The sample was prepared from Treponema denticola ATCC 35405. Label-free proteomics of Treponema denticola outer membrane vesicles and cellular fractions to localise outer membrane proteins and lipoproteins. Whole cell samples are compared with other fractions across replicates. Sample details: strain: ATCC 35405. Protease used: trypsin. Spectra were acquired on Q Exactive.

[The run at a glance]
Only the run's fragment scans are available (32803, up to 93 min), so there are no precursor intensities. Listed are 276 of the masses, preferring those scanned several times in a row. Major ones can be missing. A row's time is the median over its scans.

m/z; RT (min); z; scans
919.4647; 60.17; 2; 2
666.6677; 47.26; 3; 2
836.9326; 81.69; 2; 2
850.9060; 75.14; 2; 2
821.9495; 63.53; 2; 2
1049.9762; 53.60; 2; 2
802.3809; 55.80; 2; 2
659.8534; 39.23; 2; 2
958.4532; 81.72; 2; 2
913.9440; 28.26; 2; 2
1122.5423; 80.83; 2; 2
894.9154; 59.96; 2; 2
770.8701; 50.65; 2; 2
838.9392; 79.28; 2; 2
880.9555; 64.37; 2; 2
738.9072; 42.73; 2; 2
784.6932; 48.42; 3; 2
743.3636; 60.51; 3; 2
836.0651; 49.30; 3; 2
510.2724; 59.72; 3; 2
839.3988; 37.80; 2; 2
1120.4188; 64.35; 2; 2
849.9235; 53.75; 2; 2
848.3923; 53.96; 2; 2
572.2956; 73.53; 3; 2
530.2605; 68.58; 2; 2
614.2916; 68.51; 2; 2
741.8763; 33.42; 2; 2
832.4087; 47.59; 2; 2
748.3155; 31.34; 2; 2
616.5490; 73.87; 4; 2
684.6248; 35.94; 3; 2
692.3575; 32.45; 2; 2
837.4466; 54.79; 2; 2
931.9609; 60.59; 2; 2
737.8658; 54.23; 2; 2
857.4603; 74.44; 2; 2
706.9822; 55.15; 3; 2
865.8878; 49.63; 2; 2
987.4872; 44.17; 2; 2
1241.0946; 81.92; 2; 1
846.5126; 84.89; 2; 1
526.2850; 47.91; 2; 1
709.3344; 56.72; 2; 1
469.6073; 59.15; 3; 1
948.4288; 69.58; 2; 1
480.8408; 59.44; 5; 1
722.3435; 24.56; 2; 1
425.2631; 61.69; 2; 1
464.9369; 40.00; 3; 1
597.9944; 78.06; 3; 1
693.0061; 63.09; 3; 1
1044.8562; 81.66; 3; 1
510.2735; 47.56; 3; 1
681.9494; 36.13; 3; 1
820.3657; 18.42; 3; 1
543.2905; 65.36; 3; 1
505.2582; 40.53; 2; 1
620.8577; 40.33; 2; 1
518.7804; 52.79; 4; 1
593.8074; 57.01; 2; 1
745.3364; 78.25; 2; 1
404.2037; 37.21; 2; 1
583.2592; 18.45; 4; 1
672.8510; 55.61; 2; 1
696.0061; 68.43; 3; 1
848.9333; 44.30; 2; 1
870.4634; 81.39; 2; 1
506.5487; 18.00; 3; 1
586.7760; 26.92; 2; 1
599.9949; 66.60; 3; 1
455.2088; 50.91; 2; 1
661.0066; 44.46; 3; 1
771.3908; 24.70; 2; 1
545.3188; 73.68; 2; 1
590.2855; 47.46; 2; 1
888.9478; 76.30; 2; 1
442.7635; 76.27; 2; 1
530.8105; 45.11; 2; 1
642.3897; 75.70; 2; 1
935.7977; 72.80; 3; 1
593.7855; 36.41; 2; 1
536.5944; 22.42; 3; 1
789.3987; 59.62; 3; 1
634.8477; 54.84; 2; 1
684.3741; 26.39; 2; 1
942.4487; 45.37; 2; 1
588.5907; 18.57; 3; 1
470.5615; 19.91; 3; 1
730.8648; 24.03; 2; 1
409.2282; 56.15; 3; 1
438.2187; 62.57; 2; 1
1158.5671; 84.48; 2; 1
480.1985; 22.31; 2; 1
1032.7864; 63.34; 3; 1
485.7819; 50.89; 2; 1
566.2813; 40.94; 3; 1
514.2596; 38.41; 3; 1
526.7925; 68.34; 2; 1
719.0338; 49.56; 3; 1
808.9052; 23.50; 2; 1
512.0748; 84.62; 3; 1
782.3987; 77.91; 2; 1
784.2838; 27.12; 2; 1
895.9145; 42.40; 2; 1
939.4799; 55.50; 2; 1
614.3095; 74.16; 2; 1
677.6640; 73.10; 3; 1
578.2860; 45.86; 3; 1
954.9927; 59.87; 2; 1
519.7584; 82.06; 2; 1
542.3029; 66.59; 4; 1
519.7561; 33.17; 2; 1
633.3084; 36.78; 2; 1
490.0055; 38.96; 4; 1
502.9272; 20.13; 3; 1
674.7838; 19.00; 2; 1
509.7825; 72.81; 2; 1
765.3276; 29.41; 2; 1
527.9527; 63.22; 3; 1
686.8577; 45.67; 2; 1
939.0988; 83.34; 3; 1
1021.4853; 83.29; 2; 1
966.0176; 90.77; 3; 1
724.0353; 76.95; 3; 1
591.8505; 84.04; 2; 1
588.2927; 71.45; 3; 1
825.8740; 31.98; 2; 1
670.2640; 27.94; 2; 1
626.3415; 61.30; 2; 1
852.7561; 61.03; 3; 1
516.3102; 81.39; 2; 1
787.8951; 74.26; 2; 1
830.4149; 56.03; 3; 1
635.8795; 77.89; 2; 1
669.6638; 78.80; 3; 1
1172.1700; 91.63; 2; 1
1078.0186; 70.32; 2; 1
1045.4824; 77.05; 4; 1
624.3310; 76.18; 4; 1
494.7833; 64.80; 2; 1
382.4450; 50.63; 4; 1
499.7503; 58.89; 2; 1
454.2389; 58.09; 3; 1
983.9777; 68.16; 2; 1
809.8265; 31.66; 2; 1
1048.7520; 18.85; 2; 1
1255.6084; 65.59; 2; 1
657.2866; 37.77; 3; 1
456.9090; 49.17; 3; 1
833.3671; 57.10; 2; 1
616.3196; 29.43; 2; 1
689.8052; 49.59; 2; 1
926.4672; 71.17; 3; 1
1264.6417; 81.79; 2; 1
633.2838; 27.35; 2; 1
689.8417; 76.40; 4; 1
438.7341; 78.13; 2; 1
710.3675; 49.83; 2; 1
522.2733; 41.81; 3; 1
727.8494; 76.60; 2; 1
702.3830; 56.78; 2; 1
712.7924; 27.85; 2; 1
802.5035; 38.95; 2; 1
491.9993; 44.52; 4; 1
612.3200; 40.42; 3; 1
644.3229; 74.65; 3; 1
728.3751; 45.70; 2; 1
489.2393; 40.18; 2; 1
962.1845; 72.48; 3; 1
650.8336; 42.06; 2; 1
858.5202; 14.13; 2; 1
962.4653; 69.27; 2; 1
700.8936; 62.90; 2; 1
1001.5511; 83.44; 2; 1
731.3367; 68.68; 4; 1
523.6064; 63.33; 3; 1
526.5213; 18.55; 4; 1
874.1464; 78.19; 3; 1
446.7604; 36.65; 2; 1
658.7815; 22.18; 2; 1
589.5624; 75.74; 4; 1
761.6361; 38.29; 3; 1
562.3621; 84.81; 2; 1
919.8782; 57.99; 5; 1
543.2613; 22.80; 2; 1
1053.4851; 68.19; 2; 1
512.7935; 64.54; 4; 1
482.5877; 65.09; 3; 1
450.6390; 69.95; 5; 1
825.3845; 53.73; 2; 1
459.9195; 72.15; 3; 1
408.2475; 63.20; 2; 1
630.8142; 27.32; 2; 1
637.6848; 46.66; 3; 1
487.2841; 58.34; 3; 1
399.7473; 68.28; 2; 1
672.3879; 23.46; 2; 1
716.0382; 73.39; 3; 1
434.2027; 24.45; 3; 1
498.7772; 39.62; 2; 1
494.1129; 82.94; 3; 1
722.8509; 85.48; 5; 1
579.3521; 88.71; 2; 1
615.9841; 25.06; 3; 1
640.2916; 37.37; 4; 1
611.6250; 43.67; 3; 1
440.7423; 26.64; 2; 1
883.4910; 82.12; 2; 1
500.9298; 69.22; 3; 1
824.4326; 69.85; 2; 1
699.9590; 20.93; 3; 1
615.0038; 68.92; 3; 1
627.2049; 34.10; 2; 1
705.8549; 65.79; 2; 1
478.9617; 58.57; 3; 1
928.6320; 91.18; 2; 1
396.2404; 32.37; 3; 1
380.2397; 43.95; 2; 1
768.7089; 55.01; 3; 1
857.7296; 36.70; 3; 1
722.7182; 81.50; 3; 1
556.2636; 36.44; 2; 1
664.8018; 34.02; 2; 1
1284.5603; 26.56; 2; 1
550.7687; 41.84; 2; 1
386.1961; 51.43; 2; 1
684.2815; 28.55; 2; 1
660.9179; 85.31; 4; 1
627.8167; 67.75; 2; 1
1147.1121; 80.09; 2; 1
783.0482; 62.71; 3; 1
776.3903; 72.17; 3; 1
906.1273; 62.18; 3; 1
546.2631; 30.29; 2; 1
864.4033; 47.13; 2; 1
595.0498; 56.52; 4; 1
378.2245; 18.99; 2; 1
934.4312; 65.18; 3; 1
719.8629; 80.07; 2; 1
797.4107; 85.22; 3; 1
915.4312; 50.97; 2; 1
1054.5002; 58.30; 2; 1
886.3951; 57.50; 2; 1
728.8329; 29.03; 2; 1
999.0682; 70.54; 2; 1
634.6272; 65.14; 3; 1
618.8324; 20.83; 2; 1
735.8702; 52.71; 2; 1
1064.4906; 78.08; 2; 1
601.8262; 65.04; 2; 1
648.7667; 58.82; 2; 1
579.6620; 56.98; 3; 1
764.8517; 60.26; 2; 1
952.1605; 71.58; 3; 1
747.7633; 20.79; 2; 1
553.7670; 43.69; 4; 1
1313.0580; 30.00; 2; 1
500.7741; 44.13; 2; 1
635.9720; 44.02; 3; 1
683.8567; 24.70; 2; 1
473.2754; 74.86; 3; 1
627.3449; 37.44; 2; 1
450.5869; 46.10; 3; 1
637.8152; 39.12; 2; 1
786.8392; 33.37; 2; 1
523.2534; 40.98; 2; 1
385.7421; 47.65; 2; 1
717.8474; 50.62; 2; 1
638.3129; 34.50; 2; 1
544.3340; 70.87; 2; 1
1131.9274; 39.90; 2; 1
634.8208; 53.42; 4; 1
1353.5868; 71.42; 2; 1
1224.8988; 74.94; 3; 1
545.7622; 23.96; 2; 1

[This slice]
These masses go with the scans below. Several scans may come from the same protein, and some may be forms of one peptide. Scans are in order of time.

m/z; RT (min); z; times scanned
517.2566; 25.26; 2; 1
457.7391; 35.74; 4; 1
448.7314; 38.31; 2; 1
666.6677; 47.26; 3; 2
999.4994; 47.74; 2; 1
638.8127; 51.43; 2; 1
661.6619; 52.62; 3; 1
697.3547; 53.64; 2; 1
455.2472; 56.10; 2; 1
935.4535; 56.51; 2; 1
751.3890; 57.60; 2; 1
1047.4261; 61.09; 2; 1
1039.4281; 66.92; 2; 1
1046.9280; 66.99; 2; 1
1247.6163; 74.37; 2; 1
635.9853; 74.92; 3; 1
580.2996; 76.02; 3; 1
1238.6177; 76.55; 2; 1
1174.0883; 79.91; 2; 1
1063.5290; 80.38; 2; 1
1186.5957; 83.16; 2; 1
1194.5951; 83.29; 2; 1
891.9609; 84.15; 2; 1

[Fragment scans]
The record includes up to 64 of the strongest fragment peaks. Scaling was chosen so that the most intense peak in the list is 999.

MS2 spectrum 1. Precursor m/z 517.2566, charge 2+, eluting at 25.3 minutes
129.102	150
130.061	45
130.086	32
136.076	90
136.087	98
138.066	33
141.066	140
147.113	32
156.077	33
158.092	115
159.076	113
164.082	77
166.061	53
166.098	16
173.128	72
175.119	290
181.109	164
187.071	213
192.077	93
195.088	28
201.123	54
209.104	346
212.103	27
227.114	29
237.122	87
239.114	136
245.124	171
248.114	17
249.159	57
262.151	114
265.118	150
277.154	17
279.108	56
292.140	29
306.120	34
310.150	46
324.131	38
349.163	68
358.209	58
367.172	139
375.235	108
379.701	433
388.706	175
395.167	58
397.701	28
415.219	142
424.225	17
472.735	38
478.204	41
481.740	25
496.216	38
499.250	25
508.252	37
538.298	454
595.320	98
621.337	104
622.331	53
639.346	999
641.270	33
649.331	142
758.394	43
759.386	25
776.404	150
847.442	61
Plausible peptides:
#1 ADAHTYISR	almost certain, 99%
Labelled peaks: 136.076 imm. Y; 158.092 y_1-NH3; 159.076 a_2; 173.128 int(IS-CO); 175.119 y_1; 181.109 int(AH-CO); 187.071 b_2; 201.123 int(IS); 209.104 int(AH); 237.122 int(TY-CO); 239.114 int(HT); 245.124 y_2-NH3; 249.159 int(YI-CO); 262.151 y_2; 265.118 int(TY); 277.154 int(YI); 292.140 int(AHT-H2O); 310.150 int(AHT); 324.131 int(DAH); 358.209 y_3-NH3; 367.172 a_4; 375.235 y_3; 379.701 y_6-H2O²⁺; 388.706 y_6²⁺; 395.167 b_4; 415.219 y_7-H2O²⁺; 424.225 y_7²⁺; 472.735 y_8-H2O²⁺; 478.204 b_5-H2O; 481.740 y_8²⁺; 496.216 b_5; 508.252 precursor-H2O²⁺; 538.298 y_4; 621.337 y_5-H2O; 639.346 y_5; 641.270 b_6-H2O; 758.394 y_6-H2O; 759.386 y_6-NH3; 776.404 y_6; 847.442 y_7

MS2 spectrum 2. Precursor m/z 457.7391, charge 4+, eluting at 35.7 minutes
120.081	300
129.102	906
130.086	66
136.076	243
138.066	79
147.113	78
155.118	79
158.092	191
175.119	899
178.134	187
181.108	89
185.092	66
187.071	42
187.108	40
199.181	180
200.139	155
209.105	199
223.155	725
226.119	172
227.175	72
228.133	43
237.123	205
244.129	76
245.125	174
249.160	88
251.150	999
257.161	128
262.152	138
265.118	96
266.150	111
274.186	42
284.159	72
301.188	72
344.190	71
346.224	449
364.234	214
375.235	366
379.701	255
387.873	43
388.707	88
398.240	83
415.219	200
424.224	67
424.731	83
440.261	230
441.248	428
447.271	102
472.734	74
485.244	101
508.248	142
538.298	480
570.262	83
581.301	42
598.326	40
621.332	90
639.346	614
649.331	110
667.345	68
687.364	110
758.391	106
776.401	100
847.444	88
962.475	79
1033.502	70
Against scan 1, this peptide measures about 794.43 Da heavier. Shared peaks include scan 1's y_2, y_3, y_4, y_5, y_6, y_6²⁺, y_7 and y_7²⁺.
Plausible peptides:
#1 HLITSDKADAHTYISR	almost certain, 99%
Labelled peaks: 136.076 imm. Y; 158.092 y_1-NH3; 175.119 y_1; 181.108 int(AH-CO); 187.071 int(AD); 199.181 int(LI-CO); 200.139 int(KA); 209.105 int(AH); 223.155 a_2; 227.175 int(LI); 237.123 int(TY-CO); 244.129 int(DK); 245.125 y_2-NH3; 251.150 b_2; 262.152 y_2; 265.118 int(TY); 346.224 b_3-H2O; 364.234 b_3; 375.235 y_3; 379.701 y_6-H2O²⁺; 387.873 y_10³⁺; 388.707 y_6²⁺; 415.219 y_7-H2O²⁺; 424.224 y_7²⁺; 424.731 b_8-H2O²⁺; 447.271 b_4-H2O; 472.734 y_8-H2O²⁺; 485.244 b_13³⁺; 508.248 y_9-H2O²⁺; 538.298 y_4; 581.301 y_10²⁺; 621.332 y_5-H2O; 639.346 y_5; 649.331 b_6-H2O; 667.345 b_6; 758.391 y_6-H2O; 776.401 y_6; 847.444 y_7; 962.475 y_8; 1033.502 y_9

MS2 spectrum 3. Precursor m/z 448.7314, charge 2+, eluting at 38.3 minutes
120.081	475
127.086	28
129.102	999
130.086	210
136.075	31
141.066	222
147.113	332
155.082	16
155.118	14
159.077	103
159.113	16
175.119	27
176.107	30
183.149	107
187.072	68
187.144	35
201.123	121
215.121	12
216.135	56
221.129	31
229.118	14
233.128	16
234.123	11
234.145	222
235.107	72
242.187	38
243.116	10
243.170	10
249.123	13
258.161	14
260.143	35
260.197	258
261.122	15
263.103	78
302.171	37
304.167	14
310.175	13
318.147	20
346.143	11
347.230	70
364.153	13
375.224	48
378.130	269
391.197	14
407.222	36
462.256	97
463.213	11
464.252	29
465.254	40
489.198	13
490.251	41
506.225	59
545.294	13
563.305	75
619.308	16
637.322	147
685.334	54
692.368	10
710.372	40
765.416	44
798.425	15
Plausible peptides:
#1 MKFDDLK	almost certain, 99%
Labelled peaks: 120.081 imm. F; 129.102 y_1-H2O; 130.086 y_1-NH3; 147.113 y_1; 242.187 y_2-H2O; 243.116 b_2-NH3; 243.170 y_2-NH3; 260.143 b_2; 260.197 y_2; 375.224 y_3; 378.130 int(FDD); 391.197 int(KFD); 490.251 y_4; 506.225 int(KFDD); 619.308 y_5-H2O; 637.322 y_5; 765.416 y_6
Probably co-isolated: ADFTDISK (2+, m/z 448.72): 187.072 b_2; 234.145 y_2; 347.230 y_3; 462.256 y_4; 563.305 y_5; 710.372 y_6

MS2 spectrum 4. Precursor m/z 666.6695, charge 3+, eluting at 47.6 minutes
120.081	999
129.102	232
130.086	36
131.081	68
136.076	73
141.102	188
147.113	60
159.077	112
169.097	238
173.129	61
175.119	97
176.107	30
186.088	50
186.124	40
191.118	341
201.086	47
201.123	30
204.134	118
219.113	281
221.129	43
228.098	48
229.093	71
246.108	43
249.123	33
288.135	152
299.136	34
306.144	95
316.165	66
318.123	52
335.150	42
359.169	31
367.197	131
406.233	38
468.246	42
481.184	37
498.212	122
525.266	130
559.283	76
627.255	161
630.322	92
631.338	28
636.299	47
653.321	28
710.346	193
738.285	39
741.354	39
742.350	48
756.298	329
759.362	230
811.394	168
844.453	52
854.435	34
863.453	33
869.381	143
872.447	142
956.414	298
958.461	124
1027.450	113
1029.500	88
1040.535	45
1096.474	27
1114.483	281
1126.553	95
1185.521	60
Plausible peptides:
#1 KTGSGQAELPAFTGQGTYGK	almost certain, 99%
Labelled peaks: 120.081 imm. F; 129.102 y_1-H2O; 130.086 y_1-NH3; 131.081 int(TG-CO); 136.076 imm. Y; 141.102 int(PA-CO); 147.113 y_1; 159.077 int(TG); 169.097 int(PA); 186.088 int(GQ); 186.124 y_2-H2O; 201.086 int(AE); 204.134 y_2; 221.129 int(FT-CO); 228.098 int(TGS-H2O); 246.108 int(TGS); 249.123 int(FT); 316.165 int(PAF); 367.197 y_3; 468.246 y_4; 525.266 y_5; 559.283 b_6; 630.322 b_7; 636.299 y_6-NH3; 653.321 y_6; 710.346 y_7; 741.354 b_8-H2O; 759.362 b_8; 811.394 y_8; 844.453 a_9; 854.435 b_9-H2O; 872.447 b_9; 958.461 y_9; 1029.500 y_10; 1040.535 b_11; 1126.553 y_11
Probably co-isolated: FASASIEEYC[Carbamidomethyl]R (2+, m/z 666.80): 175.119 y_1; 219.113 b_2; 306.144 b_3; 335.150 y_2; 498.212 y_3; 627.255 y_4; 756.298 y_5; 869.381 y_6; 956.414 y_7; 1027.450 y_8; 1114.483 y_9; 1185.521 y_10

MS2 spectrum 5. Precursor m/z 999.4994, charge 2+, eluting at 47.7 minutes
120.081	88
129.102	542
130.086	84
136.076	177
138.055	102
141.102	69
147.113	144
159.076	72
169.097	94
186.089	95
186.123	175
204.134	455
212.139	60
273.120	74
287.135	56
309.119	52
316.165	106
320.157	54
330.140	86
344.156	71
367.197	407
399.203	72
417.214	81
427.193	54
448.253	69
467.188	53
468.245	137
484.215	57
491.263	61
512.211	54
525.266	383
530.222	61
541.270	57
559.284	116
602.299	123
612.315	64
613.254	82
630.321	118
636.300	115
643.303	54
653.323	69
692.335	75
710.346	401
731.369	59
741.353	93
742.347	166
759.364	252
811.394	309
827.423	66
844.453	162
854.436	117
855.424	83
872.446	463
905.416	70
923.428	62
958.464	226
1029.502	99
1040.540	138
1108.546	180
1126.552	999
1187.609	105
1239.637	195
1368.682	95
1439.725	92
The same neutral mass as scan 4, in a different charge state and at about the same time. The peaks in common include scan 4's y_4, y_5, y_6, y_7, y_8, y_9, y_10 and y_11.
Plausible peptides:
#1 KTGSGQAELPAFTGQGTYGK	almost certain, 99%
Labelled peaks: 120.081 imm. F; 129.102 y_1-H2O; 130.086 y_1-NH3; 136.076 imm. Y; 141.102 int(PA-CO); 147.113 y_1; 159.076 int(TG); 169.097 int(PA); 186.089 int(GQ); 186.123 y_2-H2O; 204.134 y_2; 212.139 b_2-H2O; 273.120 int(SGQ); 287.135 int(TGQ); 316.165 int(PAF); 330.140 int(GSGQ); 344.156 int(SGQA); 367.197 y_3; 417.214 int(PAFT); 468.245 y_4; 525.266 y_5; 541.270 b_6-H2O; 559.284 b_6; 612.315 b_7-H2O; 630.321 b_7; 636.300 y_6-NH3; 653.323 y_6; 692.335 y_7-H2O; 710.346 y_7; 731.369 a_8; 741.353 b_8-H2O; 759.364 b_8; 811.394 y_8; 844.453 a_9; 854.436 b_9-H2O; 855.424 b_9-NH3; 872.446 b_9; 958.464 y_9; 1029.502 y_10; 1040.540 b_11; 1108.546 y_11-H2O; 1126.552 y_11; 1187.609 b_12; 1239.637 y_12; 1368.682 y_13; 1439.725 y_14

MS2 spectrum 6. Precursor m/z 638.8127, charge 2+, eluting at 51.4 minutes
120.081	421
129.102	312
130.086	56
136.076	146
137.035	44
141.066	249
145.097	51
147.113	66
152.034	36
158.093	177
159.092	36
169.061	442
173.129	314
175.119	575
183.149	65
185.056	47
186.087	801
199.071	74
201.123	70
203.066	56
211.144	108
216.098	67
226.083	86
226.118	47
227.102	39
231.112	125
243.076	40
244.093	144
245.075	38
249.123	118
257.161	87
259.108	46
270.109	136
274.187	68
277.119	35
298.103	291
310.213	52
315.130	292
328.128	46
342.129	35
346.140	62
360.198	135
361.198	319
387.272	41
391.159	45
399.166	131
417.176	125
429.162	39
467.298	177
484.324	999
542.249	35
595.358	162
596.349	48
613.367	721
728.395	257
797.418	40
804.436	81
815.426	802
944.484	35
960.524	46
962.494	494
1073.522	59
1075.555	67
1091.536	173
Plausible peptides:
#1 ANEFSDEPLVR	almost certain, 99%
Labelled peaks: 120.081 imm. F; 158.093 a_2; 169.061 b_2-NH3; 175.119 y_1; 183.149 int(PL-CO); 185.056 int(SD-H2O); 186.087 b_2; 203.066 int(SD); 211.144 int(PL); 216.098 int(NE-CO); 226.083 int(NE-H2O); 227.102 int(EP); 244.093 int(NE); 245.075 int(DE); 249.123 int(EF-CO); 257.161 y_2-NH3; 259.108 int(EF-H2O); 274.187 y_2; 277.119 int(EF); 298.103 b_3-NH3; 310.213 int(PLV); 315.130 b_3; 342.129 int(DEP); 387.272 y_3; 391.159 int(NEF); 429.162 int(SDEP); 467.298 y_4-NH3; 484.324 y_4; 595.358 y_5-H2O; 613.367 y_5; 728.395 y_6; 797.418 y_7-H2O; 815.426 y_7; 944.484 y_8-H2O; 962.494 y_8; 1073.522 y_9-H2O; 1091.536 y_9

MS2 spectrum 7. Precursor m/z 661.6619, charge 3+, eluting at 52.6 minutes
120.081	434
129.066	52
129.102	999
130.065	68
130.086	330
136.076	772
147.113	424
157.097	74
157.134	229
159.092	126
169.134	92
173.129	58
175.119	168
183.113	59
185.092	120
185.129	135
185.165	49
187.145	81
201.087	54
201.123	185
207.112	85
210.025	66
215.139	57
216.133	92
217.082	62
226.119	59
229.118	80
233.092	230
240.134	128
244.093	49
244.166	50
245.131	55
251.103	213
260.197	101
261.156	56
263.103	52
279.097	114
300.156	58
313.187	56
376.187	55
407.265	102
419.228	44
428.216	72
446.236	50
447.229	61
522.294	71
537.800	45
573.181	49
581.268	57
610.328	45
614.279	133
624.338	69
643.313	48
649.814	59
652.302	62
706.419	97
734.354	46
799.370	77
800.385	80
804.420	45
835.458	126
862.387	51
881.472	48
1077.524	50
Plausible peptides:
#1 YDPSKDADQKEAIDFIK	almost certain, 99%
Labelled peaks: 120.081 imm. F; 129.102 y_1-H2O; 130.086 y_1-NH3; 136.076 imm. Y; 147.113 y_1; 251.103 a_2; 260.197 y_2; 279.097 b_2; 300.156 int(AID); 313.187 int(PSK); 376.187 int(IDF); 407.265 y_3; 428.216 int(DPSK); 522.294 y_4; 537.800 y_9-NH3²⁺; 614.279 int(PSKDAD); 706.419 y_6; 804.420 y_14²⁺; 835.458 y_7; 862.387 b_15²⁺

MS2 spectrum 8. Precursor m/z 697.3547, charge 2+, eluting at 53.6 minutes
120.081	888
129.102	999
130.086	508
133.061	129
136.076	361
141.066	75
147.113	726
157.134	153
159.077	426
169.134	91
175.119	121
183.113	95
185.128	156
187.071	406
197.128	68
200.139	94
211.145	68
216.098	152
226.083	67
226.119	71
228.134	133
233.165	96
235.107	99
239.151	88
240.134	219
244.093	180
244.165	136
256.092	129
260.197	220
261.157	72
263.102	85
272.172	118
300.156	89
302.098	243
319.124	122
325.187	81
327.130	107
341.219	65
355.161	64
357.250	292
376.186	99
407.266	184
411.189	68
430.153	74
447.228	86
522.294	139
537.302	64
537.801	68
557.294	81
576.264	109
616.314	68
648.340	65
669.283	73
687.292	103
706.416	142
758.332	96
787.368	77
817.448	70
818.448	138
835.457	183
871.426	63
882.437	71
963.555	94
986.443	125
Plausible peptides:
#1 DADQKEAIDFIK as its M+1 isotope	almost certain, 99%
Labelled peaks: 120.081 imm. F; 129.102 y_1-H2O; 130.086 y_1-NH3; 147.113 y_1; 157.134 int(AI-CO); 159.077 a_2; 185.128 int(AI); 187.071 b_2; 216.098 int(DQ-CO); 235.107 int(DF-CO); 244.093 int(DQ); 260.197 y_2; 263.102 int(DF); 300.156 int(AID); 302.098 b_3; 376.186 int(IDF); 407.266 y_3; 430.153 b_4; 522.294 y_4; 537.302 y_9-H2O²⁺; 537.801 y_9-NH3²⁺; 669.283 b_6-H2O; 687.292 b_6; 706.416 y_6; 758.332 b_7; 817.448 y_7-H2O; 818.448 y_7-H2O+i; 835.457 y_7; 871.426 b_8; 963.555 y_8; 986.443 b_9

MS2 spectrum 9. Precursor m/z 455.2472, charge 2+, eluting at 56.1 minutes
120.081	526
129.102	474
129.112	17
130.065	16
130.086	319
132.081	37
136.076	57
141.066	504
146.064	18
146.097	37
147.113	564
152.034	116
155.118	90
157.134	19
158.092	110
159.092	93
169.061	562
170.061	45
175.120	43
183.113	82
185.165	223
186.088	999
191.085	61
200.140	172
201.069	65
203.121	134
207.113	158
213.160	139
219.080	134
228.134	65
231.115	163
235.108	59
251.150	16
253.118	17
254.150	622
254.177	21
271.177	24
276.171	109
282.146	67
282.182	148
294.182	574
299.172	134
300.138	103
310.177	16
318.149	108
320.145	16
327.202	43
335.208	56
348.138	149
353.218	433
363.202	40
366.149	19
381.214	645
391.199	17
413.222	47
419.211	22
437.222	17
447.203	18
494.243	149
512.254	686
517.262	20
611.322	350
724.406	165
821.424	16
Plausible peptides:
#1 ANLVMSFK	almost certain, 99%
Labelled peaks: 120.081 imm. F; 129.102 y_1-H2O; 130.086 y_1-NH3; 147.113 y_1; 158.092 a_2; 169.061 b_2-NH3; 185.165 int(LV-CO); 186.088 b_2; 191.085 int(MS-CO); 200.140 int(NL-CO); 201.069 int(MS-H2O); 203.121 int(VM-CO); 207.113 int(SF-CO); 213.160 int(LV); 219.080 int(MS); 228.134 int(NL); 231.115 int(VM); 235.108 int(SF); 271.177 a_3; 276.171 y_2-H2O; 282.146 b_3-NH3; 294.182 y_2; 299.172 b_3; 300.138 int(VMS-H2O); 318.149 int(VMS); 327.202 int(NLV); 348.138 int(MSF-H2O); 363.202 y_3-H2O; 366.149 int(MSF); 381.214 y_3; 494.243 y_4-H2O; 512.254 y_4; 611.322 y_5; 724.406 y_6; 821.424 y_7-NH3

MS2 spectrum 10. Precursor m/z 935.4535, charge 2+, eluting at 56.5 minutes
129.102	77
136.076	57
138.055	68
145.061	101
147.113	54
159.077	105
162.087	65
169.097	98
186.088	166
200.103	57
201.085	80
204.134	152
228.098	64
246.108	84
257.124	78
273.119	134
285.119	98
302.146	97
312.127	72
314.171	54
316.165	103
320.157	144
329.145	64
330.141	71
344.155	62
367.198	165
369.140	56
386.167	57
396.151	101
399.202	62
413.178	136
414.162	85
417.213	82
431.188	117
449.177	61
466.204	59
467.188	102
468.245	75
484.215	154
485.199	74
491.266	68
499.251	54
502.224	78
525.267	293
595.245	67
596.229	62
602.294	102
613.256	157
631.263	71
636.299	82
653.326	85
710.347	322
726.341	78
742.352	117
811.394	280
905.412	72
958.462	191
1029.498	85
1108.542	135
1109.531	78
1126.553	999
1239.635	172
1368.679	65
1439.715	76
Compared with scan 5, this peptide measures about 128.09 Da lighter. Recurring here: scan 5's y_7, y_8, y_9, y_10, y_11, y_12, y_13 and y_14. Shifted by that mass: that scan's b_6 to 431.188 (b_5 here), b_7 to 502.224 (b_6 here), b_8 to 631.263 (b_7 here).
Plausible peptides:
#1 TGSGQAELPAFTGQGTYGK	almost certain, 99%
Labelled peaks: 129.102 y_1-H2O; 136.076 imm. Y; 145.061 int(GS); 147.113 y_1; 159.077 b_2; 169.097 int(PA); 186.088 int(GQ); 200.103 int(QA); 201.085 int(AE); 204.134 y_2; 228.098 b_3-H2O; 246.108 b_3; 257.124 int(GQA); 273.119 int(SGQ); 285.119 b_4-H2O; 314.171 int(AEL); 316.165 int(PAF); 329.145 int(QAE); 330.141 int(GSGQ); 344.155 int(SGQA); 367.198 y_3; 386.167 int(GQAE); 413.178 b_5-H2O; 414.162 b_5-NH3; 417.213 int(PAFT); 431.188 b_5; 468.245 y_4; 484.215 b_6-H2O; 485.199 b_6-NH3; 502.224 b_6; 525.267 y_5; 602.294 int(PAFTGQ); 613.256 b_7-H2O; 631.263 b_7; 636.299 y_6-NH3; 653.326 y_6; 710.347 y_7; 726.341 b_8-H2O; 811.394 y_8; 958.462 y_9; 1029.498 y_10; 1108.542 y_11-H2O; 1109.531 y_11-NH3; 1126.553 y_11; 1239.635 y_12; 1368.679 y_13; 1439.715 y_14

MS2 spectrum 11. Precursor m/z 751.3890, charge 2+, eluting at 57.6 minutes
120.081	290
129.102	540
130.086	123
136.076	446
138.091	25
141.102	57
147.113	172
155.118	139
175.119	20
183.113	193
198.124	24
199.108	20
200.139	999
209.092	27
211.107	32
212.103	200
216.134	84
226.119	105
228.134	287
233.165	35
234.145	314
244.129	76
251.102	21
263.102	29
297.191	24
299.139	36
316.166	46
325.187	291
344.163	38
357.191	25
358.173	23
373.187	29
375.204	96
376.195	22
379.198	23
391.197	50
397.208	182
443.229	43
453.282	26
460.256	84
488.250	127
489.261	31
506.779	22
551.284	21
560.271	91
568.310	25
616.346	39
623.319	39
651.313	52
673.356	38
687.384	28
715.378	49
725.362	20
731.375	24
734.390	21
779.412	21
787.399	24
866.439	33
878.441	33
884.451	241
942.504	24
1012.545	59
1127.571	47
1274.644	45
Plausible peptides:
#1 NLFDKPNLYYSK	almost certain, 99%
Labelled peaks: 120.081 imm. F; 129.102 y_1-H2O; 130.086 y_1-NH3; 136.076 imm. Y; 147.113 y_1; 200.139 a_2; 211.107 b_2-NH3; 212.103 int(PN); 216.134 y_2-H2O; 228.134 b_2; 234.145 y_2; 244.129 int(DK); 251.102 int(YS); 263.102 int(FD); 325.187 int(PNL); 357.191 b_3-H2O; 358.173 b_3-NH3; 375.204 b_3; 379.198 y_3-H2O; 391.197 int(FDK); 397.208 y_3; 453.282 int(KPNL); 488.250 int(FDKP); 506.779 y_8²⁺; 560.271 y_4; 651.313 int(PNLYY); 673.356 y_5; 687.384 a_6; 715.378 b_6; 787.399 y_6; 866.439 y_7-H2O; 884.451 y_7; 942.504 b_8; 1012.545 y_8; 1127.571 y_9; 1274.644 y_10

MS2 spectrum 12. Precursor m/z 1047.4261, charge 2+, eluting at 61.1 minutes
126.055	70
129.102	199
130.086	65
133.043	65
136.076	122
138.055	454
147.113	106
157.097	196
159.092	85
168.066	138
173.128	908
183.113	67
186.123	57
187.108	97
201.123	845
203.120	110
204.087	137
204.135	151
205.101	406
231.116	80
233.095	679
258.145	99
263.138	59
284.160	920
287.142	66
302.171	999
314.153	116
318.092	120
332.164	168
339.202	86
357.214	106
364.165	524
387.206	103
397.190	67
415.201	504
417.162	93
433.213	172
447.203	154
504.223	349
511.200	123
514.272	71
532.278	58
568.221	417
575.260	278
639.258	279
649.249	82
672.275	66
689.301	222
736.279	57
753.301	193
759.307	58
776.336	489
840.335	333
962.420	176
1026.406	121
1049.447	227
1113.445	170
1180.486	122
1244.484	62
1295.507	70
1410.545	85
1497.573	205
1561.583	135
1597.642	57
Plausible peptides:
#1 TVTMVSDDMSWSNAGM[Oxidation]C[Carbamidomethyl]GK as its M+1 isotope	almost certain, 99%
Labelled peaks: 129.102 y_1-H2O; 130.086 y_1-NH3; 133.043 imm. C(cam); 147.113 y_1; 159.092 imm. W; 173.128 a_2; 183.113 b_2-H2O; 186.123 y_2-H2O; 187.108 y_2-NH3; 201.123 b_2; 203.120 int(MV-CO); 204.135 y_2; 205.101 int(TM-CO); 231.116 int(MV); 233.095 int(TM); 284.160 b_3-H2O; 302.171 b_3; 314.153 int(VTM-H2O); 318.092 int(SDD); 332.164 int(VTM); 364.165 y_3; 415.201 b_4-H2O; 417.162 int(VSDD); 433.213 b_4; 447.203 y_4-CH4SO; 504.223 y_5-CH4SO; 511.200 y_4; 514.272 b_5-H2O; 532.278 b_5; 568.221 y_5; 575.260 y_6-CH4SO; 639.258 y_6; 689.301 y_7-CH4SO; 736.279 y_7-NH3; 753.301 y_7; 776.336 y_8-CH4SO; 840.335 y_8; 962.420 y_9-CH4SO; 1026.406 y_9; 1049.447 y_10-CH4SO; 1113.445 y_10; 1180.486 y_11-CH4SO; 1244.484 y_11; 1295.507 y_12-CH4SO; 1410.545 y_13-CH4SO; 1497.573 y_14-CH4SO; 1561.583 y_14

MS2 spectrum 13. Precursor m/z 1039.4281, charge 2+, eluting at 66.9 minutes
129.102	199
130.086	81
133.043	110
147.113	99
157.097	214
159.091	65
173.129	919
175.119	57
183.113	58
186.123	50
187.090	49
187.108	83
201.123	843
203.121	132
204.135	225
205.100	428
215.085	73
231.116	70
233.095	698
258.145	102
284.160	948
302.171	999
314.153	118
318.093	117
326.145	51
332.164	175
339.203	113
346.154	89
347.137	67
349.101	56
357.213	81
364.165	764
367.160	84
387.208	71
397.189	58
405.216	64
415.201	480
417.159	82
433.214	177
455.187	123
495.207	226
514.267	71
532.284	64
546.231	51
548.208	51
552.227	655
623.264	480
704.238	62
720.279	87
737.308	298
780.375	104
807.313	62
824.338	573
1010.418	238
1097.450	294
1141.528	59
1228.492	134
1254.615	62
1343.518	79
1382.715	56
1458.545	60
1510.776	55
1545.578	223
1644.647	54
Plausible peptides:
#1 TVTMVSDDMSWSNAGMC[Carbamidomethyl]GK as its M+1 isotope	almost certain, 99%
Labelled peaks: 129.102 y_1-H2O; 130.086 y_1-NH3; 133.043 imm. C(cam); 147.113 y_1; 159.091 imm. W; 173.129 a_2; 183.113 b_2-H2O; 186.123 y_2-H2O; 187.108 y_2-NH3; 201.123 b_2; 203.121 int(MV-CO); 204.135 y_2; 205.100 int(TM-CO); 215.085 int(TM-H2O); 231.116 int(MV); 233.095 int(TM); 284.160 b_3-H2O; 302.171 b_3; 314.153 int(VTM-H2O); 318.093 int(SDD); 332.164 int(VTM); 346.154 y_3-H2O; 347.137 y_3-NH3; 349.101 int(GMC[Carbamidomethyl]); 364.165 y_3; 405.216 a_4; 415.201 b_4-H2O; 417.159 int(VSDD); 433.214 b_4; 495.207 y_4; 514.267 b_5-H2O; 532.284 b_5; 552.227 y_5; 623.264 y_6; 720.279 y_7-NH3; 737.308 y_7; 807.313 y_8-NH3; 824.338 y_8; 1010.418 y_9; 1097.450 y_10; 1228.492 y_11; 1343.518 y_12; 1458.545 y_13; 1545.578 y_14; 1644.647 y_15

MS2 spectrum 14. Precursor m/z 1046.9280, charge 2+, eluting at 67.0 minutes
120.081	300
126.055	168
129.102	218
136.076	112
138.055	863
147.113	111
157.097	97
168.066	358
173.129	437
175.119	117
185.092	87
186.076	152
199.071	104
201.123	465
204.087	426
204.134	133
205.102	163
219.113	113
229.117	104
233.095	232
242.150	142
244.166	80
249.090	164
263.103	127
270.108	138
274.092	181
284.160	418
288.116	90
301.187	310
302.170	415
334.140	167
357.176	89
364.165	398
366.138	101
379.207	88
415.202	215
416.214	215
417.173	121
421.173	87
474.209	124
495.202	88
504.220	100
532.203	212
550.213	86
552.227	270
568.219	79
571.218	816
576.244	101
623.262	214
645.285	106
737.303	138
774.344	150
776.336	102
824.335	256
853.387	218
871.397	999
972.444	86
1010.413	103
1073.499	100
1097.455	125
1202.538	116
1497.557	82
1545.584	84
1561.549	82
Plausible peptides:
#1 TVTMVSDDM[Oxidation]SWSNAGMC[Carbamidomethyl]GK	almost certain, 99%
Labelled peaks: 129.102 y_1-H2O; 147.113 y_1; 173.129 a_2; 201.123 b_2; 204.134 y_2; 284.160 b_3-H2O; 302.170 b_3; 364.165 y_3; 415.202 b_4-H2O; 495.202 y_4; 552.227 y_5; 623.262 y_6; 737.303 y_7; 824.335 y_8; 1010.413 y_9; 1097.455 y_10; 1561.549 y_14

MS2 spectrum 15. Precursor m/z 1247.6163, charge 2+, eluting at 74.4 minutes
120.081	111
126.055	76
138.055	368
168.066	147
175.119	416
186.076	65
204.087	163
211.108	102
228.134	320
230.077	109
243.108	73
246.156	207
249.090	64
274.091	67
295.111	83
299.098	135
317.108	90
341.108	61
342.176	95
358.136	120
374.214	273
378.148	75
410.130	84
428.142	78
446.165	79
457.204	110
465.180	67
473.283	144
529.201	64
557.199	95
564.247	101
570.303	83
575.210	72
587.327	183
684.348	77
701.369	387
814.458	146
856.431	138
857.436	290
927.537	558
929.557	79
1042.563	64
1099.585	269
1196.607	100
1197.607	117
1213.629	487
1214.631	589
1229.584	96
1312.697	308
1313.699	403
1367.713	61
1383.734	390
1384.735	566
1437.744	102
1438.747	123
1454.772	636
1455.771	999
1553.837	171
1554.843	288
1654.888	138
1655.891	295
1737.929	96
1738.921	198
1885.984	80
Plausible peptides:
#1 VQNDSFM[Oxidation]TVAAVNGDLINNVQAR as its M+2 isotope	almost certain, 99%
Labelled peaks: 120.081 imm. F; 175.119 y_1; 211.108 b_2-NH3; 228.134 b_2; 230.077 int(ND); 243.108 int(QN); 246.156 y_2; 249.090 int(M[Oxidation]T); 295.111 int(FM[Oxidation]); 299.098 int(NDS-H2O); 317.108 int(NDS); 342.176 b_3; 358.136 int(QND); 374.214 y_3; 457.204 b_4; 473.283 y_4; 570.303 y_5-NH3; 587.327 y_5; 684.348 y_6-NH3; 701.369 y_6; 814.458 y_7; 927.537 y_8; 1042.563 y_9; 1099.585 y_10; 1196.607 y_11-NH3; 1197.607 y_11-NH3+i; 1213.629 y_11; 1214.631 y_11+i; 1312.697 y_12; 1313.699 y_12+i; 1383.734 y_13; 1384.735 y_13+i; 1437.744 y_14-NH3; 1438.747 y_14-NH3+i; 1454.772 y_14; 1455.771 y_14+i; 1553.837 y_15; 1554.843 y_15+i; 1654.888 y_16; 1655.891 y_16+i; 1737.929 y_17-CH4SO; 1738.921 y_17-CH4SO+i

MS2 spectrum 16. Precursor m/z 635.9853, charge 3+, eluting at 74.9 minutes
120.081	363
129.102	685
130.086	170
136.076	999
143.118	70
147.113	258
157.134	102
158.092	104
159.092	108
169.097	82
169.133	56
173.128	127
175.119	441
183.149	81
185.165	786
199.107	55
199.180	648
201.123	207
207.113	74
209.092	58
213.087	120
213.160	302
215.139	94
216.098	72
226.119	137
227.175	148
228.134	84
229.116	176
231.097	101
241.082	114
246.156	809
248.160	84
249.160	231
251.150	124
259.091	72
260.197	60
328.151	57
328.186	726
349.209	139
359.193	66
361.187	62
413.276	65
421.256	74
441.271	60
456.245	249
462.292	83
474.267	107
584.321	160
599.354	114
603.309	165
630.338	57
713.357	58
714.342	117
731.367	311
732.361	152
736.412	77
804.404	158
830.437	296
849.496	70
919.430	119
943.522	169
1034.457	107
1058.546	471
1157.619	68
Plausible peptides:
#1 LKDMIASIDDGYYFVR	highly likely, 90%
Labelled peaks: 120.081 imm. F; 136.076 imm. Y; 158.092 y_1-NH3; 175.119 y_1; 421.256 y_3; 584.321 y_4; 804.404 y_6; 919.430 y_7; 1034.457 y_8

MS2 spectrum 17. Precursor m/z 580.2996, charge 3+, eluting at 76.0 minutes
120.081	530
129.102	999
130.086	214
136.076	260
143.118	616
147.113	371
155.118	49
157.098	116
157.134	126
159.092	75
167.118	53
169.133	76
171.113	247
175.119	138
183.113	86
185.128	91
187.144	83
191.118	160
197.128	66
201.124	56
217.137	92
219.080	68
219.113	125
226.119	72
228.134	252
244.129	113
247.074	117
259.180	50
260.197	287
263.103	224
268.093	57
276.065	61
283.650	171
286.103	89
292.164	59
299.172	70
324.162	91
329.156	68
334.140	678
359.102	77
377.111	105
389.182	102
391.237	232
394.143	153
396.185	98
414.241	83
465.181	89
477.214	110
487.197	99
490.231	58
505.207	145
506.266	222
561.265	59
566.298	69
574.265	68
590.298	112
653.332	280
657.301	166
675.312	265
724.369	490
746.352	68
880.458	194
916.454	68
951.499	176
Plausible peptides:
#1 AVKDC[Carbamidomethyl]TIAGVAFDMLK	almost certain, 99%
Labelled peaks: 120.081 imm. F; 129.102 y_1-H2O; 130.086 y_1-NH3; 143.118 a_2; 147.113 y_1; 157.098 int(GV); 157.134 int(IA-CO); 171.113 b_2; 185.128 int(IA); 191.118 int(AF-CO); 219.080 int(DM-CO); 219.113 int(AF); 228.134 int(AGV); 244.129 int(KD); 247.074 int(DM); 260.197 y_2; 263.103 int(FD); 276.065 int(DC[Carbamidomethyl]); 299.172 int(AGVA); 329.156 b_6-H2O²⁺; 334.140 int(AFD); 359.102 int(DC[Carbamidomethyl]T-H2O); 377.111 int(DC[Carbamidomethyl]T); 391.237 y_3; 394.143 int(FDM); 465.181 int(AFDM); 505.207 int(KDC[Carbamidomethyl]T); 506.266 y_4; 574.265 b_5; 653.332 y_5; 657.301 b_6-H2O; 675.312 b_6; 724.369 y_6; 880.458 y_8; 916.454 b_9; 951.499 y_9

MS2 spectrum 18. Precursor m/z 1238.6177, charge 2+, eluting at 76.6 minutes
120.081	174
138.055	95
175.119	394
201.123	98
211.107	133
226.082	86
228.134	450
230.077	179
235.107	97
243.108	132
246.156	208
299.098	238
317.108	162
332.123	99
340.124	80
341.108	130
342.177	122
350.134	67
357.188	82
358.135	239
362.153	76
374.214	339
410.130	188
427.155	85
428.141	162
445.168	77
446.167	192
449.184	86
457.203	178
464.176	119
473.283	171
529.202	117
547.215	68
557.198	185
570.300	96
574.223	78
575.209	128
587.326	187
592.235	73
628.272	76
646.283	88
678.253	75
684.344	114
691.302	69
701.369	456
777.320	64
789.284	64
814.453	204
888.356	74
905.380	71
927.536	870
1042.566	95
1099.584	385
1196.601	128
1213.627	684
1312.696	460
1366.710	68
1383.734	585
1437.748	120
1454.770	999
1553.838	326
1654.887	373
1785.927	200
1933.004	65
Plausible peptides:
#1 VQNDSFMTVAAVNGDLINNVQAR	almost certain, 99%
Labelled peaks: 120.081 imm. F; 175.119 y_1; 201.123 int(TV); 211.107 b_2-NH3; 228.134 b_2; 230.077 int(ND); 235.107 int(SF); 243.108 int(QN); 246.156 y_2; 299.098 int(NDS-H2O); 317.108 int(NDS); 332.123 int(DSF-H2O); 342.177 b_3; 350.134 int(DSF); 357.188 y_3-NH3; 358.135 int(QND); 374.214 y_3; 445.168 int(QNDS); 457.203 b_4; 464.176 int(NDSF); 473.283 y_4; 570.300 y_5-NH3; 587.326 y_5; 684.344 y_6-NH3; 691.302 b_6; 701.369 y_6; 814.453 y_7; 905.380 b_8-H2O; 927.536 y_8; 1042.566 y_9; 1099.584 y_10; 1196.601 y_11-NH3; 1213.627 y_11; 1312.696 y_12; 1366.710 y_13-NH3; 1383.734 y_13; 1437.748 y_14-NH3; 1454.770 y_14; 1553.838 y_15; 1654.887 y_16; 1785.927 y_17; 1933.004 y_18

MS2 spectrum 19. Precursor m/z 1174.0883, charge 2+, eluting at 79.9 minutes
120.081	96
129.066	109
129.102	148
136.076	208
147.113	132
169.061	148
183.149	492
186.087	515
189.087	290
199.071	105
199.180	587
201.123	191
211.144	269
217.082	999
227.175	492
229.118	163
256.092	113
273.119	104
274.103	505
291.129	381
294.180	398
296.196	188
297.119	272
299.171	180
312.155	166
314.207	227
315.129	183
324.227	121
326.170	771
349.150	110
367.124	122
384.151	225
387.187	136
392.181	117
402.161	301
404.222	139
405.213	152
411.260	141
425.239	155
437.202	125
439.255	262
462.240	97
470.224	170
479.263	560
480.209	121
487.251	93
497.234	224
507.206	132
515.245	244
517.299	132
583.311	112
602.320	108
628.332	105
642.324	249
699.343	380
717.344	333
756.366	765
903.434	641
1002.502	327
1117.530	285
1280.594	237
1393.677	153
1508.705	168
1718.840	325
Plausible peptides:
#1 LLSEGQPIDLYDVFGGYGQFK as its M+1 isotope	almost certain, 99%
Labelled peaks: 120.081 imm. F; 129.102 y_1-H2O; 136.076 imm. Y; 147.113 y_1; 183.149 int(PI-CO); 186.087 int(GQ); 189.087 int(SE-CO); 199.071 int(SE-H2O); 199.180 a_2; 201.123 int(LS); 211.144 int(PI); 217.082 int(SE); 227.175 b_2; 229.118 int(ID); 256.092 int(SEG-H2O); 274.103 int(SEG); 294.180 y_2; 296.196 b_3-H2O; 297.119 int(EGQ-H2O); 314.207 b_3; 315.129 int(EGQ); 326.170 int(PID); 349.150 int(YGQ); 387.187 int(LSEG); 392.181 int(DLY); 402.161 int(SEGQ); 405.213 y_3-NH3; 425.239 b_4-H2O; 439.255 int(PIDL); 479.263 y_4; 507.206 int(DLYD); 602.320 int(PIDLY); 628.332 b_6; 642.324 y_5; 699.343 y_6; 717.344 int(PIDLYD); 756.366 y_7; 903.434 y_8; 1002.502 y_9; 1117.530 y_10; 1280.594 y_11; 1393.677 y_12; 1508.705 y_13; 1718.840 y_15

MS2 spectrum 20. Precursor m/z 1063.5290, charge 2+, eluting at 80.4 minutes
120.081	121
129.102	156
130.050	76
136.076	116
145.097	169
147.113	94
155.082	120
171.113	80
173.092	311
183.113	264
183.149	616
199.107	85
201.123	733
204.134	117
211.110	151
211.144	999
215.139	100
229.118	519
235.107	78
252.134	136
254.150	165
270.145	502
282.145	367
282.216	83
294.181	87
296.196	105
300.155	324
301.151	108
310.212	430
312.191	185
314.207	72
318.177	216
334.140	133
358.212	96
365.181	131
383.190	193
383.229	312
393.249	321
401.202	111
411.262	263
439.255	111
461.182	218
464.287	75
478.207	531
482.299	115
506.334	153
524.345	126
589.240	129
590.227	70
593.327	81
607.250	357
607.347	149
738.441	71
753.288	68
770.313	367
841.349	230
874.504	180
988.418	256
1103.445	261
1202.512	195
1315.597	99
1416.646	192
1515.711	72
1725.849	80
Plausible peptides:
#1 EVATPLVTLVDFAYEC[Carbamidomethyl]NGK	almost certain, 99%
Labelled peaks: 120.081 imm. F; 129.102 y_1-H2O; 136.076 imm. Y; 145.097 int(AT-CO); 147.113 y_1; 155.082 int(AT-H2O); 171.113 int(VA); 173.092 int(AT); 183.149 int(PL-CO); 199.107 int(TP); 201.123 a_2; 204.134 y_2; 211.110 b_2-H2O; 211.144 int(PL); 215.139 int(TL); 229.118 b_2; 235.107 int(AY); 252.134 int(ATP-H2O); 270.145 int(ATP); 282.145 b_3-H2O; 294.181 int(TPL-H2O); 296.196 int(LVT-H2O); 300.155 b_3; 301.151 y_3-NH3; 310.212 int(PLV); 312.191 int(TPL); 314.207 int(LVT); 318.177 y_3; 334.140 int(DFA); 383.190 b_4-H2O; 383.229 int(ATPL); 401.202 b_4; 411.262 int(TPLV); 461.182 y_4-NH3; 478.207 y_4; 524.345 int(PLVTL); 589.240 y_5-H2O; 590.227 y_5-NH3; 593.327 b_6-H2O; 607.250 y_5; 753.288 y_6-NH3; 770.313 y_6; 841.349 y_7; 988.418 y_8; 1103.445 y_9; 1202.512 y_10; 1315.597 y_11; 1416.646 y_12; 1515.711 y_13; 1725.849 y_15

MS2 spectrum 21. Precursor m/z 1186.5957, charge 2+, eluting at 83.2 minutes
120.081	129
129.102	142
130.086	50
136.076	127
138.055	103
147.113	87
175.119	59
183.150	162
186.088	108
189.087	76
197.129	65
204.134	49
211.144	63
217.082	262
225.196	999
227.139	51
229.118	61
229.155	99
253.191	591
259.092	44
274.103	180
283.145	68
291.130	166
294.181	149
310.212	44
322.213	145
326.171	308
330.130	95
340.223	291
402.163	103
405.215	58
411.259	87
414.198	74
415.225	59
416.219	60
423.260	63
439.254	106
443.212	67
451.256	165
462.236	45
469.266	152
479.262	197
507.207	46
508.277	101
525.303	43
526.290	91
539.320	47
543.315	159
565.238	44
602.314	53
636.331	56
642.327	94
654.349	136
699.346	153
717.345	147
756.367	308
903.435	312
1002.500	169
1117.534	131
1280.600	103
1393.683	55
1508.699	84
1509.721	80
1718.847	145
Plausible peptides:
#1 [Delta:H(2)C(2)]-LLSEGQPIDLYDVFGGYGQFK	highly likely, 85%
Labelled peaks: 120.081 imm. F; 129.102 y_1-H2O; 130.086 y_1-NH3; 136.076 imm. Y; 147.113 y_1; 183.150 int(PI-CO); 186.088 int(GQ); 189.087 int(SE-CO); 211.144 int(PI); 217.082 int(SE); 225.196 a_2; 229.118 int(ID); 253.191 b_2; 274.103 int(SEG); 294.181 y_2; 322.213 b_3-H2O; 326.171 int(PID); 340.223 b_3; 402.163 int(SEGQ); 405.215 y_3-NH3; 439.254 int(PIDL); 451.256 b_4-H2O; 462.236 y_4-NH3; 469.266 b_4; 479.262 y_4; 507.207 int(DLYD); 508.277 b_5-H2O; 526.290 b_5; 636.331 b_6-H2O; 642.327 y_5; 654.349 b_6; 699.346 y_6; 717.345 int(PIDLYD); 756.367 y_7; 903.435 y_8; 1002.500 y_9; 1117.534 y_10; 1280.600 y_11; 1393.683 y_12; 1508.699 y_13; 1718.847 y_15

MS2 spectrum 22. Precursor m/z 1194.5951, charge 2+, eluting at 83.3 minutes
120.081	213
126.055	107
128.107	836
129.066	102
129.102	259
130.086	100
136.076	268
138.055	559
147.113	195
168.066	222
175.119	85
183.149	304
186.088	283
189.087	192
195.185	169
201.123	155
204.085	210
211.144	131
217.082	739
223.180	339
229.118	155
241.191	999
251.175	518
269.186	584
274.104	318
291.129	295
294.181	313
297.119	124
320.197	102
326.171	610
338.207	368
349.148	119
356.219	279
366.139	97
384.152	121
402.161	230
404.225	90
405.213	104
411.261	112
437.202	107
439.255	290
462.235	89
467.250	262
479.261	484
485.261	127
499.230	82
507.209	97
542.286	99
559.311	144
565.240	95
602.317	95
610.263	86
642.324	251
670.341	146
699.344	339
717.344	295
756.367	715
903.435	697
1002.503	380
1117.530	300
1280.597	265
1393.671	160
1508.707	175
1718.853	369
Relative to scan 21, this peptide measures about 16.00 Da heavier. The peaks in common include that scan's y_7, y_8, y_9, y_10, y_11, y_12, y_13 and y_15. Moved by the same mass: scan 21's b_2 to 269.186, b_3 to 356.219, b_4 to 485.261, b_5 to 542.286, b_6 to 670.341.
Plausible peptides:
#1 [Acetyl]-LLSEGQPIDLYDVFGGYGQFK	highly likely, 85%
Labelled peaks: 120.081 imm. F; 128.107 a_1; 129.102 y_1-H2O; 130.086 y_1-NH3; 136.076 imm. Y; 147.113 y_1; 183.149 int(PI-CO); 186.088 int(GQ); 189.087 int(SE-CO); 201.123 int(LS); 211.144 int(PI); 217.082 int(SE); 229.118 int(ID); 241.191 a_2; 251.175 b_2-H2O; 269.186 b_2; 274.104 int(SEG); 294.181 y_2; 326.171 int(PID); 338.207 b_3-H2O; 349.148 int(YGQ); 356.219 b_3; 402.161 int(SEGQ); 405.213 y_3-NH3; 439.255 int(PIDL); 462.235 y_4-NH3; 467.250 b_4-H2O; 479.261 y_4; 485.261 b_4; 507.209 int(DLYD); 542.286 b_5; 602.317 int(PIDLY); 642.324 y_5; 670.341 b_6; 699.344 y_6; 717.344 int(PIDLYD); 756.367 y_7; 903.435 y_8; 1002.503 y_9; 1117.530 y_10; 1280.597 y_11; 1393.671 y_12; 1508.707 y_13; 1718.853 y_15

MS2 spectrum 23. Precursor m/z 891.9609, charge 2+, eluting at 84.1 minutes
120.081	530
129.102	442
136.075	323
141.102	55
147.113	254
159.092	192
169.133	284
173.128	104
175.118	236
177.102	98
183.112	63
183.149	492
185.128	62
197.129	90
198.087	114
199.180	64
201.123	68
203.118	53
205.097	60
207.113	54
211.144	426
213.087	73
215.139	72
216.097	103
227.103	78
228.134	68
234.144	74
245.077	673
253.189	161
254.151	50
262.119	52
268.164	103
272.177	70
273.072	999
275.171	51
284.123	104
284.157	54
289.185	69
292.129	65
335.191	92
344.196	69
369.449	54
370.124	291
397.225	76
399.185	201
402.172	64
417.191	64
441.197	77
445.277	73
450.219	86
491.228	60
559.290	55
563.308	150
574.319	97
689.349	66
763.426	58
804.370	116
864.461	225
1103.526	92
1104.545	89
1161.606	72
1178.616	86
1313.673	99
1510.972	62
Plausible peptides:
#1 IC[Carbamidomethyl]PVPIWIDDEGVAAK	highly likely, 90%
Labelled peaks: 129.102 y_1-H2O; 147.113 y_1; 159.092 imm. W; 201.123 y_2-NH3; 289.185 y_3; 445.277 y_5; 574.319 y_6; 689.349 y_7; 804.370 y_8; 1103.526 y_10; 1313.673 y_12

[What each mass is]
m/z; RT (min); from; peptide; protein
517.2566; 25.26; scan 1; ADAHTYISR; TldD/PmbA family protein (Q73N62)
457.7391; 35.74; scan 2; HLITSDKADAHTYISR; TldD/PmbA family protein (Q73N62)
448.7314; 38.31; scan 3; MKFDDLK; TldD/PmbA family protein (Q73N62)
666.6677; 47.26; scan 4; KTGSGQAELPAFTGQGTYGK; TldD/PmbA family protein (Q73N62)
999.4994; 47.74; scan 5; KTGSGQAELPAFTGQGTYGK; TldD/PmbA family protein (Q73N62)
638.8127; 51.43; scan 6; ANEFSDEPLVR; TldD/PmbA family protein (Q73N62)
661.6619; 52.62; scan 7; YDPSKDADQKEAIDFIK; TldD/PmbA family protein (Q73N62)
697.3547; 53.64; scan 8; DADQKEAIDFIK as its M+1 isotope; TldD/PmbA family protein (Q73N62)
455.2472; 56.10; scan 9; ANLVMSFK; TldD/PmbA family protein (Q73N62)
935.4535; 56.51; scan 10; TGSGQAELPAFTGQGTYGK; TldD/PmbA family protein (Q73N62)
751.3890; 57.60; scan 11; NLFDKPNLYYSK; TldD/PmbA family protein (Q73N62)
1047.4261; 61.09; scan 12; TVTMVSDDMSWSNAGM[Oxidation]C[Carbamidomethyl]GK as its M+1 isotope; TldD/PmbA family protein (Q73N62)
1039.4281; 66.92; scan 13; TVTMVSDDMSWSNAGMC[Carbamidomethyl]GK as its M+1 isotope; TldD/PmbA family protein (Q73N62)
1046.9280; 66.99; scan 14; TVTMVSDDM[Oxidation]SWSNAGMC[Carbamidomethyl]GK; TldD/PmbA family protein (Q73N62)
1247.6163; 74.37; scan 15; VQNDSFM[Oxidation]TVAAVNGDLINNVQAR as its M+2 isotope; TldD/PmbA family protein (Q73N62)
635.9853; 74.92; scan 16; LKDMIASIDDGYYFVR; TldD/PmbA family protein (Q73N62)
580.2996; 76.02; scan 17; AVKDC[Carbamidomethyl]TIAGVAFDMLK; TldD/PmbA family protein (Q73N62)
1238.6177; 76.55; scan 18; VQNDSFMTVAAVNGDLINNVQAR; TldD/PmbA family protein (Q73N62)
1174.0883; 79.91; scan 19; LLSEGQPIDLYDVFGGYGQFK as its M+1 isotope; TldD/PmbA family protein (Q73N62)
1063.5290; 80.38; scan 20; EVATPLVTLVDFAYEC[Carbamidomethyl]NGK; TldD/PmbA family protein (Q73N62)
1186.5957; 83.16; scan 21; [Delta:H(2)C(2)]-LLSEGQPIDLYDVFGGYGQFK; TldD/PmbA family protein (Q73N62)
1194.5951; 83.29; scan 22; [Acetyl]-LLSEGQPIDLYDVFGGYGQFK; TldD/PmbA family protein (Q73N62)
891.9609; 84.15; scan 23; IC[Carbamidomethyl]PVPIWIDDEGVAAK; TldD/PmbA family protein (Q73N62)

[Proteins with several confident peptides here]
- Scans 1, 2, 3, 4, 5, 6, 7, 8, 9, 10, 11, 12, 13, 14, 15, 16, 17, 18, 19, 20, 21, 22 and 23: 17 peptides of TldD/PmbA family protein (TDE_1293, Q73N62). These scans cover residues 1-7, 21-43, 87-123, 151-207, 268-302, 335-345, 358-373 and 403-437 of its 460 residues.